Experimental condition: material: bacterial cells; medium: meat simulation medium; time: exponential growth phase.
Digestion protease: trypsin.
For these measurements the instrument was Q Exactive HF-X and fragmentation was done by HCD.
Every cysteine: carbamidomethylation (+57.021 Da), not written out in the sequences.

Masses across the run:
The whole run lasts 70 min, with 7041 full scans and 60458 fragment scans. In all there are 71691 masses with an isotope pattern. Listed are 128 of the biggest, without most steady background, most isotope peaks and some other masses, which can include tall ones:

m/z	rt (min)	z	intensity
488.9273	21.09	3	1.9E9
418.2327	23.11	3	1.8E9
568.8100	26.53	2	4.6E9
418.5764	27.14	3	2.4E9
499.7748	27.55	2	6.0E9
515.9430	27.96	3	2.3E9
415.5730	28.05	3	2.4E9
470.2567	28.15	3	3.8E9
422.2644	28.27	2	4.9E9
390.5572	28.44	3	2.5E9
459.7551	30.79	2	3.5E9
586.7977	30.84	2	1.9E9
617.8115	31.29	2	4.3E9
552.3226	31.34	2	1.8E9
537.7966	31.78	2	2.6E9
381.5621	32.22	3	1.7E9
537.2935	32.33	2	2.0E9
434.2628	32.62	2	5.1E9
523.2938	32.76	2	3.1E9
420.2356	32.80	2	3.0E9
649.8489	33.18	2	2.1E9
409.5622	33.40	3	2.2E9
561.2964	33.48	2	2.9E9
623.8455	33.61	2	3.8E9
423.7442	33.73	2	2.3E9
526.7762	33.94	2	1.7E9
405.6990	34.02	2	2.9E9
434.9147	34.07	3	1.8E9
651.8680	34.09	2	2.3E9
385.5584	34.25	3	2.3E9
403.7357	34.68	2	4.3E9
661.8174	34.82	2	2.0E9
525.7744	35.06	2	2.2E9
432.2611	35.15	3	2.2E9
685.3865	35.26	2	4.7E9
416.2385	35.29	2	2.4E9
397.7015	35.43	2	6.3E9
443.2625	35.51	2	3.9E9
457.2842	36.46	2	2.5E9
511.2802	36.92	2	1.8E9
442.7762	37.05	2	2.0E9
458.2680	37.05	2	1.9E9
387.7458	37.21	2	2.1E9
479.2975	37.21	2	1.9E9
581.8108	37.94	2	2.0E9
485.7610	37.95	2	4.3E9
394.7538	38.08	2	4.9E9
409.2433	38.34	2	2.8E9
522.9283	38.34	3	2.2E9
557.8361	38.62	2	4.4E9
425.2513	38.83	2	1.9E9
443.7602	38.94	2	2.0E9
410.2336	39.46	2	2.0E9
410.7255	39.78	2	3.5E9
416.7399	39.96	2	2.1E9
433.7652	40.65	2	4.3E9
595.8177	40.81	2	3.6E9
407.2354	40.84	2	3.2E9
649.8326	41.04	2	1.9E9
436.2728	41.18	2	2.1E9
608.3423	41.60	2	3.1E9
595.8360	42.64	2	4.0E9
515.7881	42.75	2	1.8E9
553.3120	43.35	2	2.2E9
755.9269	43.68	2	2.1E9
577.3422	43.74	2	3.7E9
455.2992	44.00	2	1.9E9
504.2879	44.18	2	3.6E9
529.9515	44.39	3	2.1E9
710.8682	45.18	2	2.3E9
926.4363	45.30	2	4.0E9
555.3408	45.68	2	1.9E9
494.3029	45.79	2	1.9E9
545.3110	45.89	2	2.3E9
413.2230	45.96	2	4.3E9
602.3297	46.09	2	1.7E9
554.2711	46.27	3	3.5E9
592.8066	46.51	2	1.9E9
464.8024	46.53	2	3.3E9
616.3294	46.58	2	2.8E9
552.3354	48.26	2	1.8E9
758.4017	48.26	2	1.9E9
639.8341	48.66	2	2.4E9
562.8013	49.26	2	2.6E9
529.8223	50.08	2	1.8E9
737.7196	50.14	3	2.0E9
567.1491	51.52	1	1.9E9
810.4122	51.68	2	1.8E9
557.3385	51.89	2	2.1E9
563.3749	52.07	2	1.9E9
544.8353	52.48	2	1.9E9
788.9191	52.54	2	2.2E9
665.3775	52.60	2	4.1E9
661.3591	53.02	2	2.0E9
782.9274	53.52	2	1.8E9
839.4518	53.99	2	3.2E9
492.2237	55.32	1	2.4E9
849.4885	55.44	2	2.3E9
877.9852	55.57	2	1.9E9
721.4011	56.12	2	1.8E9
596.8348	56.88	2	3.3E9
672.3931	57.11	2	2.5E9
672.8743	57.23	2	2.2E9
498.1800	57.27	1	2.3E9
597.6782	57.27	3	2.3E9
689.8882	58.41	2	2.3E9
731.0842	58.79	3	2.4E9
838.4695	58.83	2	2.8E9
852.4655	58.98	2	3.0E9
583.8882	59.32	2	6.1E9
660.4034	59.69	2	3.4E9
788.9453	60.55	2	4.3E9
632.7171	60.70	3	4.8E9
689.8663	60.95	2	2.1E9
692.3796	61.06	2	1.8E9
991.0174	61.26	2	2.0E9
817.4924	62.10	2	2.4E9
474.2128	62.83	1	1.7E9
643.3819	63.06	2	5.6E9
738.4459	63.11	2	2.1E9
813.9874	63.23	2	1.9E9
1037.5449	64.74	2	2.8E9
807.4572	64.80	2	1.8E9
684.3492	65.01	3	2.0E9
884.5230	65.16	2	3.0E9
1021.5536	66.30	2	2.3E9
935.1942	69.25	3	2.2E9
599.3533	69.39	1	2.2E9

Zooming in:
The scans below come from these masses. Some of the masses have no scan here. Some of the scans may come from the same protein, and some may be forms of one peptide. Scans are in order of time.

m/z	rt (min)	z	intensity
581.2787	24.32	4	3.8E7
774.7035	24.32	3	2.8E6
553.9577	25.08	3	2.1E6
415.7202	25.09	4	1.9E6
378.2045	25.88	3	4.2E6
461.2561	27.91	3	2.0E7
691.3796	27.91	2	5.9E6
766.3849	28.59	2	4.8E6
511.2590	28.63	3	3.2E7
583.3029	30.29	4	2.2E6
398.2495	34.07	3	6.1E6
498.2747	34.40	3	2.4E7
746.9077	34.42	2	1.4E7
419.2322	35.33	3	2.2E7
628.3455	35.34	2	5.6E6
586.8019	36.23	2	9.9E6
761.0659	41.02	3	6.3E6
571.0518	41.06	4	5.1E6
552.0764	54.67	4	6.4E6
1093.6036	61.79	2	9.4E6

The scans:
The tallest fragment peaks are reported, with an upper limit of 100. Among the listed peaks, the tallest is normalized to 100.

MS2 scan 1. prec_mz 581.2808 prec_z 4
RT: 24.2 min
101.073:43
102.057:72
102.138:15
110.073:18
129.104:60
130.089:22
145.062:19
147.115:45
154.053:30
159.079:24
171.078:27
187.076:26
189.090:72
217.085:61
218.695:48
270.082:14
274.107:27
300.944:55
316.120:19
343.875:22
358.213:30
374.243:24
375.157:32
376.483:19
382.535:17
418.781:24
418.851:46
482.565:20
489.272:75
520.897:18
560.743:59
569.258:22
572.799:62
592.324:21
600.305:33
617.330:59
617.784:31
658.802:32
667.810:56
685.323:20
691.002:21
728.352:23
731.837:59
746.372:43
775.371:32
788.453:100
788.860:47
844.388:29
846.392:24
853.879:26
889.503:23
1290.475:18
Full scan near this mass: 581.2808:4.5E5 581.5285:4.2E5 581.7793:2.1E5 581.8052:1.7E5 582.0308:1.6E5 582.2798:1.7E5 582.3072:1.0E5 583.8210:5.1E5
Ion assignments:
m/z 147.115: y1 +K
m/z 374.243: y3 +NI
m/z 489.272: y4 +D
m/z 617.330: y5 +Q
m/z 746.372: y6 +E
m/z 217.085: b2 +SE
m/z 560.743: b9²⁺
m/z 667.810: b11²⁺ +LT
m/z 731.837: b12²⁺ +Q
m/z 788.860: b13²⁺ +N
m/z 569.258: b14³⁺ +E
m/z 129.104: y1-H2O
m/z 130.089: y1-NH3
m/z 600.305: y5-NH3
m/z 658.802: b11-H2O²⁺
m/z 189.090: a2
m/z 101.073: imm. Q
m/z 102.057: imm. E
m/z 110.073: imm. H
Call: SEENKEHEHLTQNEQDNIK
Reliability: firm

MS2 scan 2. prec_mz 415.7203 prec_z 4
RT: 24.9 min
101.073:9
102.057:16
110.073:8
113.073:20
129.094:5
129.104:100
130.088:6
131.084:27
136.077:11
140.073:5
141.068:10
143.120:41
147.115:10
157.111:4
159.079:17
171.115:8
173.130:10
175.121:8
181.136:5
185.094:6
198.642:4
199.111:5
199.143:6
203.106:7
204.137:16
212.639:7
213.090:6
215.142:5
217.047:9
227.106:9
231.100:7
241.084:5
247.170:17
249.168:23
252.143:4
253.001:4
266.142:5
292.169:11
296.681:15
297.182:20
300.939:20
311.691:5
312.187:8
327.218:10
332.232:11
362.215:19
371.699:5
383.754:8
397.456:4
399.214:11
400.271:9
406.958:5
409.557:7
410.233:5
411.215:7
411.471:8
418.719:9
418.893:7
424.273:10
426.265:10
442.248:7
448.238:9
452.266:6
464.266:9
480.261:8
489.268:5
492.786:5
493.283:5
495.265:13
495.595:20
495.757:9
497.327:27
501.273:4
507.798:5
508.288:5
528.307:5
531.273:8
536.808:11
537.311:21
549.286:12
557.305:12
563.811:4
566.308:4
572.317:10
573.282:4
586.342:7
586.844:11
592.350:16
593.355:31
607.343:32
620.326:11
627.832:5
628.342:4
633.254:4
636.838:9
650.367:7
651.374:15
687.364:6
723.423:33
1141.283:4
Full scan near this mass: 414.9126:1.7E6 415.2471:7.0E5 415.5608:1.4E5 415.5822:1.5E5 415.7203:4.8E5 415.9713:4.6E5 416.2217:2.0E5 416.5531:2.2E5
Ion assignments:
m/z 147.115: y1 +K
m/z 400.271: y3 +PR
m/z 497.327: y4 +P
m/z 249.168: y4²⁺
m/z 723.423: y6 +PE
m/z 362.215: y6²⁺
m/z 426.265: y7²⁺ +K
m/z 507.798: y8²⁺ +Y
m/z 572.317: y9²⁺ +E
m/z 636.838: y10²⁺ +E
m/z 687.364: y11²⁺ +T
m/z 501.273: y12³⁺ +Q
m/z 159.079: b2 +GT
m/z 129.104: y1-H2O
m/z 130.088: y1-NH3
m/z 563.811: y9-NH3²⁺
m/z 627.832: y10-H2O²⁺
m/z 141.068: b2-H2O
m/z 131.084: a2
m/z 411.215: precursor-H2O⁴⁺
m/z 480.261: EPPR internal
m/z 101.073: imm. Q
m/z 102.057: imm. E
m/z 136.077: imm. Y
Call: GTQTEEYKPEPPRK
Reliability: firm
Probably co-isolated: AVRPPEPYKGK, 3+, precursor 414.58. Ions: b2 171.115, y2 204.137, b3 327.218, y3 332.232, b4 424.273, y5 592.350, b6 650.367

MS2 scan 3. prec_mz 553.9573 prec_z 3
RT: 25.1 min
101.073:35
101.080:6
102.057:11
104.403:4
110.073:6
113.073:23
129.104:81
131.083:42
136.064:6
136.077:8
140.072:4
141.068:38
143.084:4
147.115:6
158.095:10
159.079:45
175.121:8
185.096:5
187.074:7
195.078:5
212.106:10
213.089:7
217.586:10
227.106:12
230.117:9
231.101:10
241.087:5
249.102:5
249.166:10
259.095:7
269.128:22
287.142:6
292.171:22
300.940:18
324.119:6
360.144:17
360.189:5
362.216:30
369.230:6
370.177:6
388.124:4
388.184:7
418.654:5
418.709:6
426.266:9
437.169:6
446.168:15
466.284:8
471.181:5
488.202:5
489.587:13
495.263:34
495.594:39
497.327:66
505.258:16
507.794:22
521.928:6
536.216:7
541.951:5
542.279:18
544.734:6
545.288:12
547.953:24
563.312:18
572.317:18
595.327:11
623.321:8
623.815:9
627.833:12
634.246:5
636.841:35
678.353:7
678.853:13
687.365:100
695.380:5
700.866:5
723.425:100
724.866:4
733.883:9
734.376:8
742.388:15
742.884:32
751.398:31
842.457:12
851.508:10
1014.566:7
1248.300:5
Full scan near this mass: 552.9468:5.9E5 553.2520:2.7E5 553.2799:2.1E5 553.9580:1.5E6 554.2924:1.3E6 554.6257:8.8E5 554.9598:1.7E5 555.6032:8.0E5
The same neutral mass as scan 2, at another charge and at about the same time. Recurring here: scan 2's y4²⁺, y6, y6²⁺, y7²⁺, y8²⁺, y9²⁺, y10²⁺ and y11²⁺.
Ion assignments:
m/z 147.115: y1 +K
m/z 497.327: y4 +PPR
m/z 249.166: y4²⁺
m/z 723.425: y6 +PE
m/z 362.216: y6²⁺
m/z 851.508: y7 +K
m/z 426.266: y7²⁺
m/z 507.794: y8²⁺ +Y
m/z 572.317: y9²⁺ +E
m/z 636.841: y10²⁺ +E
m/z 687.365: y11²⁺ +T
m/z 751.398: y12²⁺ +Q
m/z 159.079: b2 +GT
m/z 287.142: b3 +Q
m/z 388.184: b4 +T
m/z 129.104: y1-H2O
m/z 563.312: y9-H2O²⁺
m/z 627.833: y10-H2O²⁺
m/z 678.353: y11-H2O²⁺
m/z 678.853: y11-NH3²⁺
m/z 742.388: y12-H2O²⁺
m/z 742.884: y12-NH3²⁺
m/z 141.068: b2-H2O
m/z 269.128: b3-H2O
m/z 370.177: b4-H2O
m/z 131.083: a2
m/z 547.953: precursor-H2O³⁺
m/z 212.106: TQ-H2O internal
m/z 213.089: TE-H2O internal
m/z 227.106: PE internal
m/z 230.117: TQ internal
m/z 231.101: TE internal
m/z 241.087: EE-H2O internal
m/z 259.095: EE internal
m/z 292.171: YK internal
m/z 360.144: TEE internal
m/z 488.202: QTEE internal
m/z 101.073: imm. Q
m/z 102.057: imm. E
m/z 136.077: imm. Y
Call: GTQTEEYKPEPPRK
Reliability: firm

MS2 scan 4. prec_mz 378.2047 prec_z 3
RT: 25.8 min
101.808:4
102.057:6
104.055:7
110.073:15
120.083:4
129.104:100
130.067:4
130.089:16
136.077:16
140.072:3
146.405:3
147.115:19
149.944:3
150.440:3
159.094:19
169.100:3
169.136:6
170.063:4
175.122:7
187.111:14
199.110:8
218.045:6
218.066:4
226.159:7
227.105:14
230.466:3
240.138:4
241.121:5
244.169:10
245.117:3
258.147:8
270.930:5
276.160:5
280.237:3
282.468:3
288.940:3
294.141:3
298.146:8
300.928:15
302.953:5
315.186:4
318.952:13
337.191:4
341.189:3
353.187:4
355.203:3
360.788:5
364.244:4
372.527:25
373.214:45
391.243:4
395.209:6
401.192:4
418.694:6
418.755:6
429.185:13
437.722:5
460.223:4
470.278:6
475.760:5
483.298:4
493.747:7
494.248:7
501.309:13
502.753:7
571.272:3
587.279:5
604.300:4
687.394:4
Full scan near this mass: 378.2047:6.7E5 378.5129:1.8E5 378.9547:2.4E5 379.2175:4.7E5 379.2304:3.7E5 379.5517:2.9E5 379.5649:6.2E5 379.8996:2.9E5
Ion assignments:
m/z 147.115: y1 +K
m/z 276.160: y2 +E
m/z 373.214: y3 +P
m/z 187.111: y3²⁺
m/z 501.309: y4 +K
m/z 687.394: y5 +W
m/z 502.753: y8²⁺ +EGM
m/z 258.147: b2 +KE
m/z 493.747: b8²⁺
m/z 129.104: y1-H2O
m/z 130.089: y1-NH3
m/z 130.067: y2-NH3²⁺
m/z 355.203: y3-H2O
m/z 483.298: y4-H2O
m/z 494.248: y8-NH3²⁺
m/z 240.138: b2-H2O
m/z 241.121: b2-NH3
m/z 298.146: b3-NH3
m/z 429.185: b4-NH3
m/z 372.527: precursor-NH3³⁺
m/z 102.057: imm. E
m/z 104.055: imm. M
m/z 159.094: imm. W
Call: KEGMWKPEK
Reliability: firm

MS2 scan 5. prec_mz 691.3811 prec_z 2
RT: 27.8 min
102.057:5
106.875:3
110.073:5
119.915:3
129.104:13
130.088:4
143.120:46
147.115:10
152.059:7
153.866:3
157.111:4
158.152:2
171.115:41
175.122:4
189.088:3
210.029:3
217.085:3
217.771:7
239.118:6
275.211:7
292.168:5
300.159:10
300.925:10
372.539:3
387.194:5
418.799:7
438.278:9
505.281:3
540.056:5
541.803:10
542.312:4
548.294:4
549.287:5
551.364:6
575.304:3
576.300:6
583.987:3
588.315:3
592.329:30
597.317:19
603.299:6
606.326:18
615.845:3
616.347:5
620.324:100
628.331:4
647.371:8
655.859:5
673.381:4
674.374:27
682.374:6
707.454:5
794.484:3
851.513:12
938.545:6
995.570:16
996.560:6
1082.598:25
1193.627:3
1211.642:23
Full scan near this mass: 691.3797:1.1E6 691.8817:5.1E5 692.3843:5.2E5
Ion assignments:
m/z 147.115: y1 +K
m/z 275.211: y2 +K
m/z 438.278: y3 +Y
m/z 551.364: y4 +I
m/z 707.454: y6 +GV
m/z 794.484: y7 +S
m/z 851.513: y8 +G
m/z 938.545: y9 +S
m/z 995.570: y10 +G
m/z 1082.598: y11 +S
m/z 541.803: y11²⁺
m/z 1211.642: y12 +E
m/z 606.326: y12²⁺
m/z 655.859: y13²⁺ +V
m/z 171.115: b2 +AV
m/z 300.159: b3 +E
m/z 387.194: b4 +S
m/z 129.104: y1-H2O
m/z 130.088: y1-NH3
m/z 1193.627: y12-H2O
m/z 597.317: y12-H2O²⁺
m/z 143.120: a2
m/z 682.374: precursor-H2O²⁺
m/z 189.088: ES-CO internal
m/z 217.085: ES internal
m/z 292.168: YK internal
m/z 102.057: imm. E
Call: AVESGSGSGVIYKK
Reliability: firm

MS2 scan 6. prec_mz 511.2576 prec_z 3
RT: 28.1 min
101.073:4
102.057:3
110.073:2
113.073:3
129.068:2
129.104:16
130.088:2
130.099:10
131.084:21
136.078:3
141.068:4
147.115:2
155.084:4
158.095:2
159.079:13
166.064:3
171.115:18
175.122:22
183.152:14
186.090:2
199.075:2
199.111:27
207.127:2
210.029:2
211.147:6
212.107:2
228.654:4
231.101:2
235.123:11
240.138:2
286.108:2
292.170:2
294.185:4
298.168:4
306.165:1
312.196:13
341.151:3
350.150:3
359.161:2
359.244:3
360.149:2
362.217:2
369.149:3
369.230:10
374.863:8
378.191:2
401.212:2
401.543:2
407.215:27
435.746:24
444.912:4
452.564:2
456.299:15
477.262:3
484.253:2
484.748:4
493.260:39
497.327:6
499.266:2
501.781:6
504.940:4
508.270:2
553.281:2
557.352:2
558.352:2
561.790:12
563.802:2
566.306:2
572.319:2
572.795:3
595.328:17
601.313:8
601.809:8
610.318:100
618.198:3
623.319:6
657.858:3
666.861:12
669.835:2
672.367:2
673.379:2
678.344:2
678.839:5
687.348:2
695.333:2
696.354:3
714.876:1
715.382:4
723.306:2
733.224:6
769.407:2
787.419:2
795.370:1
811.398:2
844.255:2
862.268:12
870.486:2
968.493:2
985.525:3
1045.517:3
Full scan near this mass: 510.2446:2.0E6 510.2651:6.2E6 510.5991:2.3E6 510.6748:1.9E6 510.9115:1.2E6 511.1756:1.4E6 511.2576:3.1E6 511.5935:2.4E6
Against scan 3, the neutral mass is about 128.10 Da lighter. The peaks in common include scan 3's b2. Shifted by that mass, divided by the ion's charge: that scan's y4 to 369.230 (y3 here), y6 to 595.328 (y5 here), y6²⁺ to 298.168 (y5²⁺ here), y7²⁺ to 362.217 (y6²⁺ here), y9²⁺ to 508.270 (y8²⁺ here).
Ion assignments:
m/z 175.122: y1 +R
m/z 369.230: y3 +PP
m/z 595.328: y5 +PE
m/z 298.168: y5²⁺
m/z 362.217: y6²⁺ +K
m/z 508.270: y8²⁺ +EY
m/z 572.795: y9²⁺ +E
m/z 623.319: y10²⁺ +T
m/z 687.348: y11²⁺ +Q
m/z 159.079: b2 +GT
m/z 158.095: y1-NH3
m/z 499.266: y8-H2O²⁺
m/z 678.344: y11-H2O²⁺
m/z 678.839: y11-NH3²⁺
m/z 141.068: b2-H2O
m/z 131.084: a2
m/z 101.073: imm. Q
m/z 102.057: imm. E
m/z 136.078: imm. Y
Call: GTQTEEYKPEPPR
Reliability: firm

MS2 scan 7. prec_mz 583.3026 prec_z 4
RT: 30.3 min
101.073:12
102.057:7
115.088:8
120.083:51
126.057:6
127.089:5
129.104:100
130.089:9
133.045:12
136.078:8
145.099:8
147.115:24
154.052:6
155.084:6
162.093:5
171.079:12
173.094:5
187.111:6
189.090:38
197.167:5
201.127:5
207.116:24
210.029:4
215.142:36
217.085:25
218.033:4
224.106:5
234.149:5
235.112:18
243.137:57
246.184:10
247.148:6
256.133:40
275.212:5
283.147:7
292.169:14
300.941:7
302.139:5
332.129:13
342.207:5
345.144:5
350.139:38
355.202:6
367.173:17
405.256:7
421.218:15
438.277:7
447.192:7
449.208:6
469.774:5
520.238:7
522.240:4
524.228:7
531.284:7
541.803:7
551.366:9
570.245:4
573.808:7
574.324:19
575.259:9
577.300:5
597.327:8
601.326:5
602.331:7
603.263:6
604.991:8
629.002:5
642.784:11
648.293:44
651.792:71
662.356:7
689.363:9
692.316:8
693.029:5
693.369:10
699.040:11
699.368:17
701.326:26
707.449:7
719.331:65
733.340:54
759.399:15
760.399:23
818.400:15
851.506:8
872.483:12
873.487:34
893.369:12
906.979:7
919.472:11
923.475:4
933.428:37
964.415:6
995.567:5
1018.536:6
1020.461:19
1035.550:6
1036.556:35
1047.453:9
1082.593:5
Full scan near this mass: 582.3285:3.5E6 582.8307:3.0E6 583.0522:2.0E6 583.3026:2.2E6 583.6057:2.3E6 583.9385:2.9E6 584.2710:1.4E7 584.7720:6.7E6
Ion assignments:
m/z 147.115: y1 +K
m/z 275.212: y2 +K
m/z 438.277: y3 +Y
m/z 551.366: y4 +I
m/z 707.449: y6 +GV
m/z 851.506: y8 +GS
m/z 469.774: y9²⁺ +S
m/z 995.567: y10 +G
m/z 1082.593: y11 +S
m/z 541.803: y11²⁺
m/z 906.979: y18²⁺
m/z 604.991: y18³⁺
m/z 662.356: y20³⁺ +TA
m/z 217.085: b2 +SE
m/z 345.144: b3 +Q
m/z 129.104: y1-H2O
m/z 130.089: y1-NH3
m/z 597.327: y12-H2O²⁺
m/z 189.090: a2
m/z 101.073: imm. Q
m/z 102.057: imm. E
m/z 136.078: imm. Y
Call: SEQTASTDKAVESGSGSGVIYKK via the M+1 peak
Reliability: good

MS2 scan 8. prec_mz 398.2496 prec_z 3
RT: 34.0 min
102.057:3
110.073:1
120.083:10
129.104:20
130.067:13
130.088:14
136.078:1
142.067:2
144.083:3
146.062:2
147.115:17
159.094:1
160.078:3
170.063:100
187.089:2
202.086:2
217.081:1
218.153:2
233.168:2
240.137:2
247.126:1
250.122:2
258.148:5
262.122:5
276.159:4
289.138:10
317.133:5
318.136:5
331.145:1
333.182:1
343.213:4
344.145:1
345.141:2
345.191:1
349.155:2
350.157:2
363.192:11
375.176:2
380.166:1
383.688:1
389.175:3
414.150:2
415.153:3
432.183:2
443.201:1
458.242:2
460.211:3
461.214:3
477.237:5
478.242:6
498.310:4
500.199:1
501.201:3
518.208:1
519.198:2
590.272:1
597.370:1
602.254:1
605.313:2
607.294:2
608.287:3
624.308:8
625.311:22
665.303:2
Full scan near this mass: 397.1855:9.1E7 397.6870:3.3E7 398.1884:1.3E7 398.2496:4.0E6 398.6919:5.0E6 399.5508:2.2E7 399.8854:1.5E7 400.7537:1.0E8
Ion assignments:
m/z 147.115: y1 +K
m/z 498.310: b4
m/z 597.370: b5 +V
m/z 130.088: y1-NH3
m/z 110.073: imm. H
Call: RIIDVAHQIK
Reliability: good

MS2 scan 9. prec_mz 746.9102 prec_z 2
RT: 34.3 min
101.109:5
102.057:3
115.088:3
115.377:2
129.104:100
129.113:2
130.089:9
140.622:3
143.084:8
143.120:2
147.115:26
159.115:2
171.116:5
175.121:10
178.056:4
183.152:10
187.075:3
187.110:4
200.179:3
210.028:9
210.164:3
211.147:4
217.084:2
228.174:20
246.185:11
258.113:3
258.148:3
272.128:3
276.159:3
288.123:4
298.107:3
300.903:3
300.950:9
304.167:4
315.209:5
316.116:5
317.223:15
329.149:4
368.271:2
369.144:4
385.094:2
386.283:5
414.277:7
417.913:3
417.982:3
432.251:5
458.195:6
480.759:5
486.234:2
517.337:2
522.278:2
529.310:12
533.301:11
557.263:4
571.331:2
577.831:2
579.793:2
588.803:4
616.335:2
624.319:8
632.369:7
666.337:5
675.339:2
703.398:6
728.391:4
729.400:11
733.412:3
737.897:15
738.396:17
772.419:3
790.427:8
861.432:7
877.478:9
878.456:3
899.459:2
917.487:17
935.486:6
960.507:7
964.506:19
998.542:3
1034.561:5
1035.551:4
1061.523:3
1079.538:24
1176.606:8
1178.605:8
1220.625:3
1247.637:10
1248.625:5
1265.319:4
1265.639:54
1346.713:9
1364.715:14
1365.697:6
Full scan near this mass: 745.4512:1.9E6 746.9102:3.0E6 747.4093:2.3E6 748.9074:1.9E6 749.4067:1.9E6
Ion assignments:
m/z 147.115: y1 +K
m/z 246.185: y2 +V
m/z 317.223: y3 +A
m/z 432.251: y4 +D
m/z 533.301: y5 +T
m/z 632.369: y6 +V
m/z 877.478: y9 +SSA
m/z 964.506: y10 +S
m/z 1079.538: y11 +D
m/z 1178.605: y12 +V
m/z 1265.639: y13 +S
m/z 1364.715: y14 +V
m/z 228.174: b2 +KV
m/z 315.209: b3 +S
m/z 414.277: b4 +V
m/z 529.310: b5 +D
m/z 616.335: b6 +S
m/z 960.507: b10
m/z 480.759: b10²⁺
m/z 588.803: b12²⁺ +TD
m/z 1247.637: b13 +A
m/z 624.319: b13²⁺
m/z 1346.713: b14 +V
m/z 129.104: y1-H2O
m/z 130.089: y1-NH3
m/z 1061.523: y11-H2O
m/z 1248.625: y13-NH3
m/z 210.164: b2-H2O
m/z 211.147: b2-NH3
m/z 522.278: b11-H2O²⁺
m/z 579.793: b12-H2O²⁺
m/z 101.109: a1
m/z 200.179: a2
m/z 386.283: a4
m/z 737.897: precursor-H2O²⁺
m/z 738.396: precursor-NH3²⁺
m/z 143.120: AV-CO internal
m/z 159.115: VS-CO internal
m/z 171.116: AV internal
m/z 187.075: DA internal
m/z 187.110: VS internal
m/z 217.084: TD internal
m/z 258.148: SAV internal
m/z 288.123: TDA internal
Call: KVSVDSSSAVTDAVK
Reliability: firm

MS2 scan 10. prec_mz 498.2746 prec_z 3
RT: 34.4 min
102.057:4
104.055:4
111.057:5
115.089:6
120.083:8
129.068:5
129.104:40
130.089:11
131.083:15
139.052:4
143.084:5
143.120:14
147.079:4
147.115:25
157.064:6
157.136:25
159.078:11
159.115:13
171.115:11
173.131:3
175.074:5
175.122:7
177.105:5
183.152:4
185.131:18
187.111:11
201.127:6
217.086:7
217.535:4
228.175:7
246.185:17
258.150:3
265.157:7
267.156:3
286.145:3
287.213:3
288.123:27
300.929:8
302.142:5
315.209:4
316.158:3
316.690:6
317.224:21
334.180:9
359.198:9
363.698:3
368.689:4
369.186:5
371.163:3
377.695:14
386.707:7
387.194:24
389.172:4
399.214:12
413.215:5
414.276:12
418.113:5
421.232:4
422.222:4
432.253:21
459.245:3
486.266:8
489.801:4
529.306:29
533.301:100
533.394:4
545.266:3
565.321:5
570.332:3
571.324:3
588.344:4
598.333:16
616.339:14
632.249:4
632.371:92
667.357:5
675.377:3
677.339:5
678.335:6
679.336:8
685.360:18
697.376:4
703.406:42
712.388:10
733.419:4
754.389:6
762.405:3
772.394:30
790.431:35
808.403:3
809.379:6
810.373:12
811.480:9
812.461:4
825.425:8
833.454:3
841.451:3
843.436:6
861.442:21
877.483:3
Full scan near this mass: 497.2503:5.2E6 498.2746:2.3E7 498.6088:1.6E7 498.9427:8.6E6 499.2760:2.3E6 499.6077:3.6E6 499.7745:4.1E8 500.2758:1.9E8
Same neutral mass as scan 9, at another charge and at about the same time. Shared peaks include scan 9's b6, y1, y2, y3, y4, y5, y6 and y9.
Ion assignments:
m/z 147.115: y1 +K
m/z 246.185: y2 +V
m/z 317.224: y3 +A
m/z 159.115: y3²⁺
m/z 432.253: y4 +D
m/z 533.301: y5 +T
m/z 267.156: y5²⁺
m/z 632.371: y6 +V
m/z 316.690: y6²⁺
m/z 703.406: y7 +A
m/z 790.431: y8 +S
m/z 877.483: y9 +S
m/z 228.175: b2 +KV
m/z 315.209: b3 +S
m/z 414.276: b4 +V
m/z 529.306: b5 +D
m/z 265.157: b5²⁺
m/z 616.339: b6 +S
m/z 861.442: b9 +SSA
m/z 129.104: y1-H2O
m/z 130.089: y1-NH3
m/z 258.150: y5-H2O²⁺
m/z 598.333: b6-H2O
m/z 685.360: b7-H2O
m/z 772.394: b8-H2O
m/z 386.707: b8-H2O²⁺
m/z 387.194: b8-NH3²⁺
m/z 843.436: b9-H2O
m/z 422.222: b9-H2O²⁺
m/z 287.213: a3
m/z 588.344: a6
m/z 833.454: a9
m/z 131.083: SA-CO internal
m/z 143.120: AV-CO internal
m/z 147.079: SS-CO internal
m/z 157.064: SS-H2O internal
m/z 159.078: SA internal
m/z 171.115: AV internal
m/z 173.131: VT-CO internal
m/z 175.074: SS internal
m/z 187.111: VS internal
m/z 201.127: VT internal
m/z 217.086: TD internal
m/z 286.145: DAV internal
m/z 288.123: TDA internal
m/z 302.142: SVD internal
m/z 316.158: VTD internal
m/z 359.198: SAVT internal
m/z 389.172: SVDS internal
Call: KVSVDSSSAVTDAVK
Reliability: firm

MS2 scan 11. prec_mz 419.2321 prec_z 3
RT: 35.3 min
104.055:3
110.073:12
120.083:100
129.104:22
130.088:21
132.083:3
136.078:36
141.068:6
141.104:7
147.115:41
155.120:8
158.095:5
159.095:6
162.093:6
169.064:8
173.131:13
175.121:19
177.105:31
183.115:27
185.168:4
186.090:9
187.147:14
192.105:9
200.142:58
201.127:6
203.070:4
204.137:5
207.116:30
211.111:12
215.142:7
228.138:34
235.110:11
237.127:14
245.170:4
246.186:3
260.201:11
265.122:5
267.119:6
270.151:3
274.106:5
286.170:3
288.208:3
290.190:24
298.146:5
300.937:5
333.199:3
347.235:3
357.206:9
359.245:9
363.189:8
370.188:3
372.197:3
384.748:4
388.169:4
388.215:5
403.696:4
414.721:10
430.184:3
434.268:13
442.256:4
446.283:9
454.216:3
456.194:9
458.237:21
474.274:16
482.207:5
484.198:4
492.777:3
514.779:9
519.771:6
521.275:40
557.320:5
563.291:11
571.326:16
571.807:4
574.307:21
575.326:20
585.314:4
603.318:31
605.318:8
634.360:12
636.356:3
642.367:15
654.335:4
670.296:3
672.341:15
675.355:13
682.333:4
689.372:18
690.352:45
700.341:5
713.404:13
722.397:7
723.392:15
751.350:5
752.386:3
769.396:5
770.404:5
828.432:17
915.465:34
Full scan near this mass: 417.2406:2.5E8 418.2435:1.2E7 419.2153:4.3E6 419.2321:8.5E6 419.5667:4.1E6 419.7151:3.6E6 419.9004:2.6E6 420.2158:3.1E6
Ion assignments:
m/z 147.115: y1 +K
m/z 246.186: y2 +V
m/z 347.235: y3 +T
m/z 434.268: y4 +S
m/z 571.326: y5 +H
m/z 286.170: y5²⁺
m/z 642.367: y6 +A
m/z 713.404: y7 +A
m/z 357.206: y7²⁺
m/z 828.432: y8 +D
m/z 414.721: y8²⁺
m/z 915.465: y9 +S
m/z 458.237: y9²⁺
m/z 514.779: y10²⁺ +L
m/z 571.807: y11²⁺ +N
m/z 228.138: b2 +IN
m/z 129.104: y1-H2O
m/z 130.088: y1-NH3
m/z 563.291: y11-NH3²⁺
m/z 211.111: b2-NH3
m/z 200.142: a2
m/z 274.106: SDA internal
m/z 110.073: imm. H
Call: INLSDAAHSTVK
Reliability: firm
Probably co-isolated: FSEDALR, 2+, precursor 419.21. Ions: y1 175.121, b2 235.110, y2 288.208, y3 359.245, y4 474.274, y5 603.318, y6 690.352

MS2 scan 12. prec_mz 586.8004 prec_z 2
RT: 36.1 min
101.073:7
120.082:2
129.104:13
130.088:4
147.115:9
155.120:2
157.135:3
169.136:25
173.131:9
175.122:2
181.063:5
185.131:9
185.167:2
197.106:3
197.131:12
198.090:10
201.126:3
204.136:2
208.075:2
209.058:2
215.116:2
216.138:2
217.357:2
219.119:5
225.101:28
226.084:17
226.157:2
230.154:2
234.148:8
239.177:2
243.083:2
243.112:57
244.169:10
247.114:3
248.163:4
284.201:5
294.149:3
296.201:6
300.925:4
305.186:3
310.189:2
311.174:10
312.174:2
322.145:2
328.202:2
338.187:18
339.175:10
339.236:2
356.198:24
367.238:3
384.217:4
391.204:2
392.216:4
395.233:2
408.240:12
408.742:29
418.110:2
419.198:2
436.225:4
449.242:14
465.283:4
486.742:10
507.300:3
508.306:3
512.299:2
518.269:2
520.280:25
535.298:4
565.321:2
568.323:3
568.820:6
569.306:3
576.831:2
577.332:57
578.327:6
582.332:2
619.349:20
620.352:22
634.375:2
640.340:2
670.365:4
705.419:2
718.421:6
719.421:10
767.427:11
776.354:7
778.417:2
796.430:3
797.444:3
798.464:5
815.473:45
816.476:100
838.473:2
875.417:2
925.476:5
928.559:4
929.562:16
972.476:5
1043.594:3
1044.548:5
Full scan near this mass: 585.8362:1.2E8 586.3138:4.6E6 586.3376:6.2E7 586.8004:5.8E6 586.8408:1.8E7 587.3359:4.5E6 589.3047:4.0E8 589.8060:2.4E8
Ion assignments:
m/z 147.115: y1 +K
m/z 204.136: y2 +G
m/z 776.354: y7
m/z 875.417: y8 +V
m/z 972.476: y9 +P
m/z 486.742: y9²⁺
m/z 201.126: b2 +TV
m/z 129.104: y1-H2O
m/z 130.088: y1-NH3
m/z 173.131: a2
Call: TVPVDIDNDGK
Reliability: good
Probably co-isolated: QNLPVVAGSASK, 2+, precursor 585.84. Ions: y2 234.148, b2 243.112, y3 305.186, b3 356.198, y4 392.216, y5 449.242, y6 520.280, y7 619.349, y8 718.421, y9 815.473, y10 928.559

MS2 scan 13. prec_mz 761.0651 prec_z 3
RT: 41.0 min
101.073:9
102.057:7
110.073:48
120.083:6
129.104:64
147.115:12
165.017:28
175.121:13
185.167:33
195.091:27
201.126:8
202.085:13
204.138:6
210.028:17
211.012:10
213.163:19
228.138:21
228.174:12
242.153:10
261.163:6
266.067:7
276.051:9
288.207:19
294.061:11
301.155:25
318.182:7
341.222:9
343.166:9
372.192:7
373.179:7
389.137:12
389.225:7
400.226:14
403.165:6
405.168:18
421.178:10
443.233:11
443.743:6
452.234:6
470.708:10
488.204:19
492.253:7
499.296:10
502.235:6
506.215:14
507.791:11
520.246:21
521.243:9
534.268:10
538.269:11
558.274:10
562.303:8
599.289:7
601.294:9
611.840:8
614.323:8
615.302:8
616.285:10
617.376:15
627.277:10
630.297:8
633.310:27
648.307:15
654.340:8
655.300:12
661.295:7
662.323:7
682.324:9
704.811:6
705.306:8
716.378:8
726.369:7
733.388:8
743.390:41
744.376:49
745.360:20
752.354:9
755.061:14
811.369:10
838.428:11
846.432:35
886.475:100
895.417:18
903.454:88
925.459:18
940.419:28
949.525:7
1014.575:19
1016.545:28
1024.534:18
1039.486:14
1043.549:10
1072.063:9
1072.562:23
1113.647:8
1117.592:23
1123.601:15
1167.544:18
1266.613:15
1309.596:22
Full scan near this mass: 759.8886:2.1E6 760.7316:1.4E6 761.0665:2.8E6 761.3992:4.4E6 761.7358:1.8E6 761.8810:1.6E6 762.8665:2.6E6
Ion assignments:
m/z 175.121: y1 +R
m/z 288.207: y2 +L
m/z 617.376: y5 +TVE
m/z 886.475: y8 +PGD
m/z 443.743: y8²⁺
m/z 1014.575: y9 +K
m/z 507.791: y9²⁺
m/z 1113.647: y10 +V
m/z 1043.549: y19²⁺
m/z 1072.063: y20²⁺ +G
m/z 195.091: b2 +HG
m/z 452.234: b5 +GSL
m/z 682.324: b7 +TE
m/z 811.369: b8 +E
m/z 940.419: b9 +E
m/z 470.708: b9²⁺
m/z 1039.486: b10 +V
m/z 520.246: b10²⁺
m/z 1167.544: b11 +Q
m/z 1266.613: b12 +V
m/z 400.226: y3-NH3
m/z 499.296: y4-NH3
m/z 755.061: precursor-NH3³⁺
m/z 202.085: GGS internal
m/z 373.179: GDTV internal
m/z 101.073: imm. Q
m/z 102.057: imm. E
m/z 110.073: imm. H
m/z 1072.562: y20²⁺ 13C
Call: HGGSLTEEEVQVKPGDTVELR via the M+1 peak
Reliability: firm

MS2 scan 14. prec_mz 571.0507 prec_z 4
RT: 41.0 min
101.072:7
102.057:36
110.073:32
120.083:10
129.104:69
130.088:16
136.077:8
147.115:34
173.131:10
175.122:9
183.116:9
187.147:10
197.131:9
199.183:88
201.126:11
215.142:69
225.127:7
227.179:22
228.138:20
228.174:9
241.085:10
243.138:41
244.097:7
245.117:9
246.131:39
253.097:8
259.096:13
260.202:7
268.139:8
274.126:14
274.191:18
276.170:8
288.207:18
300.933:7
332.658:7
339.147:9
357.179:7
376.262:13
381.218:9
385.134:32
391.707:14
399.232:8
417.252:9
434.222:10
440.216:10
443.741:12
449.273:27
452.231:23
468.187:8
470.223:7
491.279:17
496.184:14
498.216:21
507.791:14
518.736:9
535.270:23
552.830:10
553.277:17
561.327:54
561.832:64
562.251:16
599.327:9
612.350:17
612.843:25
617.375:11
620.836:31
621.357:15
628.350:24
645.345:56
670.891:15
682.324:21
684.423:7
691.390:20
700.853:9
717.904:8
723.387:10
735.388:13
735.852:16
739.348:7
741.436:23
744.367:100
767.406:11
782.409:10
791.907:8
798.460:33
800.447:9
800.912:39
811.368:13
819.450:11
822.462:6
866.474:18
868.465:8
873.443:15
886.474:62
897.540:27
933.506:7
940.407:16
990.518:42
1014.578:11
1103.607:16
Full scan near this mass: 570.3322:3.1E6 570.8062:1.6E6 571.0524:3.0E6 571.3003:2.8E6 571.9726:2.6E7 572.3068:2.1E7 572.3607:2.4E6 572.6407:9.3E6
Ion assignments:
m/z 175.122: y1 +R
m/z 288.207: y2 +L
m/z 417.252: y3 +E
m/z 617.375: y5 +TV
m/z 886.474: y8 +PGD
m/z 443.741: y8²⁺
m/z 1014.578: y9 +K
m/z 507.791: y9²⁺
m/z 621.357: y11²⁺ +QV
m/z 670.891: y12²⁺ +V
m/z 339.147: b4
m/z 452.231: b5 +L
m/z 553.277: b6 +T
m/z 682.324: b7 +E
m/z 811.368: b8 +E
m/z 940.407: b9 +E
m/z 868.465: y8-H2O
m/z 612.350: y11-H2O²⁺
m/z 612.843: y11-NH3²⁺
m/z 434.222: b5-H2O
m/z 535.270: b6-H2O
m/z 268.139: b6-H2O²⁺
m/z 332.658: b7-H2O²⁺
m/z 357.179: EVQ internal
m/z 101.072: imm. Q
m/z 102.057: imm. E
m/z 110.073: imm. H
Call: HGGSLTEEEVQVKPGDTVELR via the M+1 peak
Reliability: firm

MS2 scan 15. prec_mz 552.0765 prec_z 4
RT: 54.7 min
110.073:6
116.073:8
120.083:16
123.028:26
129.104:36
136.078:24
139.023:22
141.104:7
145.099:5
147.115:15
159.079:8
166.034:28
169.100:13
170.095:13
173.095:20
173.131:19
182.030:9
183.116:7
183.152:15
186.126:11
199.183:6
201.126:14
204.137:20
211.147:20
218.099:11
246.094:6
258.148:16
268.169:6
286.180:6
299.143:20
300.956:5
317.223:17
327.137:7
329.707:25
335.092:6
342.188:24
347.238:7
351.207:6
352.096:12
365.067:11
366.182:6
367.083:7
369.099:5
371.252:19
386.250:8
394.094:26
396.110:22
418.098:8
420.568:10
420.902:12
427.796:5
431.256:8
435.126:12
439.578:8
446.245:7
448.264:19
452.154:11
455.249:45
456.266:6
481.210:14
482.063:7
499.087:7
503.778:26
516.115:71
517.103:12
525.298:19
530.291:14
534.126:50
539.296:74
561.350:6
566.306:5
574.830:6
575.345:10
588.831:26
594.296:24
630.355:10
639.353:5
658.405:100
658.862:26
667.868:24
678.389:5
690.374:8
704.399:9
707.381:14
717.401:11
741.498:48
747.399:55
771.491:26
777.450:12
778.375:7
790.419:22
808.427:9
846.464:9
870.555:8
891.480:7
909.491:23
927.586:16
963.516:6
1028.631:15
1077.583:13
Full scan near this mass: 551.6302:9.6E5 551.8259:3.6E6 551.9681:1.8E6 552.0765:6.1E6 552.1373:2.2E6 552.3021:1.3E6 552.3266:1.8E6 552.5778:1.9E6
Ion assignments:
m/z 147.115: y1 +K
m/z 204.137: y2 +G
m/z 317.223: y3 +I
m/z 448.264: y4 +M
m/z 561.350: y5 +I
m/z 658.405: y6 +P
m/z 329.707: y6²⁺
m/z 771.491: y7 +L
m/z 386.250: y7²⁺
m/z 870.555: y8 +V
m/z 927.586: y9 +G
m/z 1028.631: y10 +T
m/z 909.491: b9
m/z 455.249: b9²⁺
m/z 503.778: b10²⁺ +P
m/z 1077.583: b11 +A
m/z 539.296: b11²⁺
m/z 588.831: b12²⁺ +V
m/z 639.353: b13²⁺ +T
m/z 667.868: b14²⁺ +G
m/z 717.401: b15²⁺ +V
m/z 129.104: y1-H2O
m/z 186.126: y2-H2O
m/z 211.147: b2-NH3
m/z 268.169: b3-NH3
m/z 891.480: b9-H2O
m/z 446.245: b9-H2O²⁺
m/z 530.291: b11-H2O²⁺
m/z 630.355: b13-H2O²⁺
m/z 658.862: b14-H2O²⁺
m/z 258.148: VTG internal
m/z 342.188: PIM internal
m/z 110.073: imm. H
Call: KVGHTGTLDPAVTGVLPIMIGK via the M+1 peak
Reliability: firm

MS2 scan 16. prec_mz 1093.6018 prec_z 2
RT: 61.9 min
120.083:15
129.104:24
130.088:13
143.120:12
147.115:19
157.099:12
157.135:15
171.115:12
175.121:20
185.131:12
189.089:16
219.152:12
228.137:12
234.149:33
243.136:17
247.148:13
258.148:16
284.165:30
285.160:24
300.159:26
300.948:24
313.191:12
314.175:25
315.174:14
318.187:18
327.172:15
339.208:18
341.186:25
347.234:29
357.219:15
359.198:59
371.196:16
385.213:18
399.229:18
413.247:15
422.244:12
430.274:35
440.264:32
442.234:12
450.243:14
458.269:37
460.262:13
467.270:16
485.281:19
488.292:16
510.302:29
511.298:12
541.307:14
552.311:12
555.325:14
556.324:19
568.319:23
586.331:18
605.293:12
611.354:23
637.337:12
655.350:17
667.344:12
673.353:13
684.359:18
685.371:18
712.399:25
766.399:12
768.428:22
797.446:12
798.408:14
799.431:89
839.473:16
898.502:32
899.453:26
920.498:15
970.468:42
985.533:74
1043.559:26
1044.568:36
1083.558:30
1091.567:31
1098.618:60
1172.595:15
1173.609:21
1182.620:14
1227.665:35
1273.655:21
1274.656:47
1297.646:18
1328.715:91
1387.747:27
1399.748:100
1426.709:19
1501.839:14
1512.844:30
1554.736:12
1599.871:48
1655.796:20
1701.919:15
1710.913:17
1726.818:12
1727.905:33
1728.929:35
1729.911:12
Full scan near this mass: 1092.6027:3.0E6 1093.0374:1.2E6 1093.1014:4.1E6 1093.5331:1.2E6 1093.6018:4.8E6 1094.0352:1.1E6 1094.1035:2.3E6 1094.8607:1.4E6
Ion assignments:
m/z 147.115: y1 +K
m/z 234.149: y2 +S
m/z 347.234: y3 +L
m/z 510.302: y4 +Y
m/z 611.354: y5 +T
m/z 712.399: y6 +T
m/z 799.431: y7 +S
m/z 898.502: y8 +V
m/z 985.533: y9 +S
m/z 1098.618: y10 +L
m/z 1227.665: y11 +E
m/z 1328.715: y12 +T
m/z 1399.748: y13 +A
m/z 1512.844: y14 +L
m/z 1599.871: y15 +S
m/z 189.089: b2 +TS
m/z 359.198: b4 +IG
m/z 458.269: b5 +V
m/z 586.331: b6 +Q
m/z 673.353: b7 +S
m/z 129.104: y1-H2O
m/z 130.088: y1-NH3
m/z 541.307: y10-NH3²⁺
m/z 1710.913: y16-NH3
m/z 284.165: b3-H2O
m/z 341.186: b4-H2O
m/z 568.319: b6-H2O
m/z 655.350: b7-H2O
m/z 768.428: b8-H2O
m/z 839.473: b9-H2O
m/z 430.274: a5
m/z 143.120: IG-CO internal
m/z 157.099: GV internal
m/z 157.135: LA-CO internal
m/z 171.115: IG internal
m/z 185.131: LA internal
m/z 228.137: VQ internal
m/z 243.136: EL internal
m/z 258.148: SIG internal
m/z 285.160: GVQ internal
m/z 315.174: VQS internal
m/z 357.219: SIGV internal
Call: TSIGVQSLATELSVSTTYLSK via the M+1 peak
Reliability: firm

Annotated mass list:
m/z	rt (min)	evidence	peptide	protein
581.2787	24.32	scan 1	SEENKEHEHLTQNEQDNIK	Serine protease (A0A1D2LMJ5)
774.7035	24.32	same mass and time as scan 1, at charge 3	SEENKEHEHLTQNEQDNIK	Serine protease (A0A1D2LMJ5)
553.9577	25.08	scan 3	GTQTEEYKPEPPRK	Serine protease (A0A1D2LMJ5)
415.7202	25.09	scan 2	GTQTEEYKPEPPRK	Serine protease (A0A1D2LMJ5)
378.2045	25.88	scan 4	KEGMWKPEK	truB
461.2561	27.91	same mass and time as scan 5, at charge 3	AVESGSGSGVIYKK	Serine protease (A0A1D2LMJ5)
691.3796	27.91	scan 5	AVESGSGSGVIYKK	Serine protease (A0A1D2LMJ5)
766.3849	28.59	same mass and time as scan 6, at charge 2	GTQTEEYKPEPPR	Serine protease (A0A1D2LMJ5)
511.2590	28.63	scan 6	GTQTEEYKPEPPR	Serine protease (A0A1D2LMJ5)
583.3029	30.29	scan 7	SEQTASTDKAVESGSGSGVIYKK via the M+1 peak	Serine protease (A0A1D2LMJ5)
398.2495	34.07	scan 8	RIIDVAHQIK	Rrf2 family transcriptional regulator (A0A1D2LJY5)
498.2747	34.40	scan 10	KVSVDSSSAVTDAVK	Serine protease (A0A1D2LMJ5)
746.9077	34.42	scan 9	KVSVDSSSAVTDAVK	Serine protease (A0A1D2LMJ5)
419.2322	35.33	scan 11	INLSDAAHSTVK	truB
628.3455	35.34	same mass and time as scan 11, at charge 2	INLSDAAHSTVK	truB
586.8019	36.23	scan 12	TVPVDIDNDGK	Serine protease (A0A1D2LMJ5)
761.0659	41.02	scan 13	HGGSLTEEEVQVKPGDTVELR via the M+1 peak	truB
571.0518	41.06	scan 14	HGGSLTEEEVQVKPGDTVELR via the M+1 peak	truB
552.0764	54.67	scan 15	KVGHTGTLDPAVTGVLPIMIGK via the M+1 peak	truB
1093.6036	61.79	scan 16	TSIGVQSLATELSVSTTYLSK via the M+1 peak	Rrf2 family transcriptional regulator (A0A1D2LJY5)

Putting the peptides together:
- Scans 1, 2, 3, 5, 6, 7, 9, 10 and 12: 7 peptides of Serine protease (CNY62_05420, A0A1D2LMJ5). These scans cover residues 2-34, 92-106, 135-157 and 254-264 of its 442 residues.
- Scans 4, 11, 13, 14 and 15: 4 peptides of tRNA pseudouridine synthase B (truB, A0A2X0QRZ1). These scans cover residues 30-51, 242-274 and 292-300 of its 309 residues.
- Scans 8 and 16: 2 peptides of Rrf2 family transcriptional regulator (CNY62_03585, A0A1D2LJY5). These scans cover residues 24-44 and 121-130 of its 130 residues.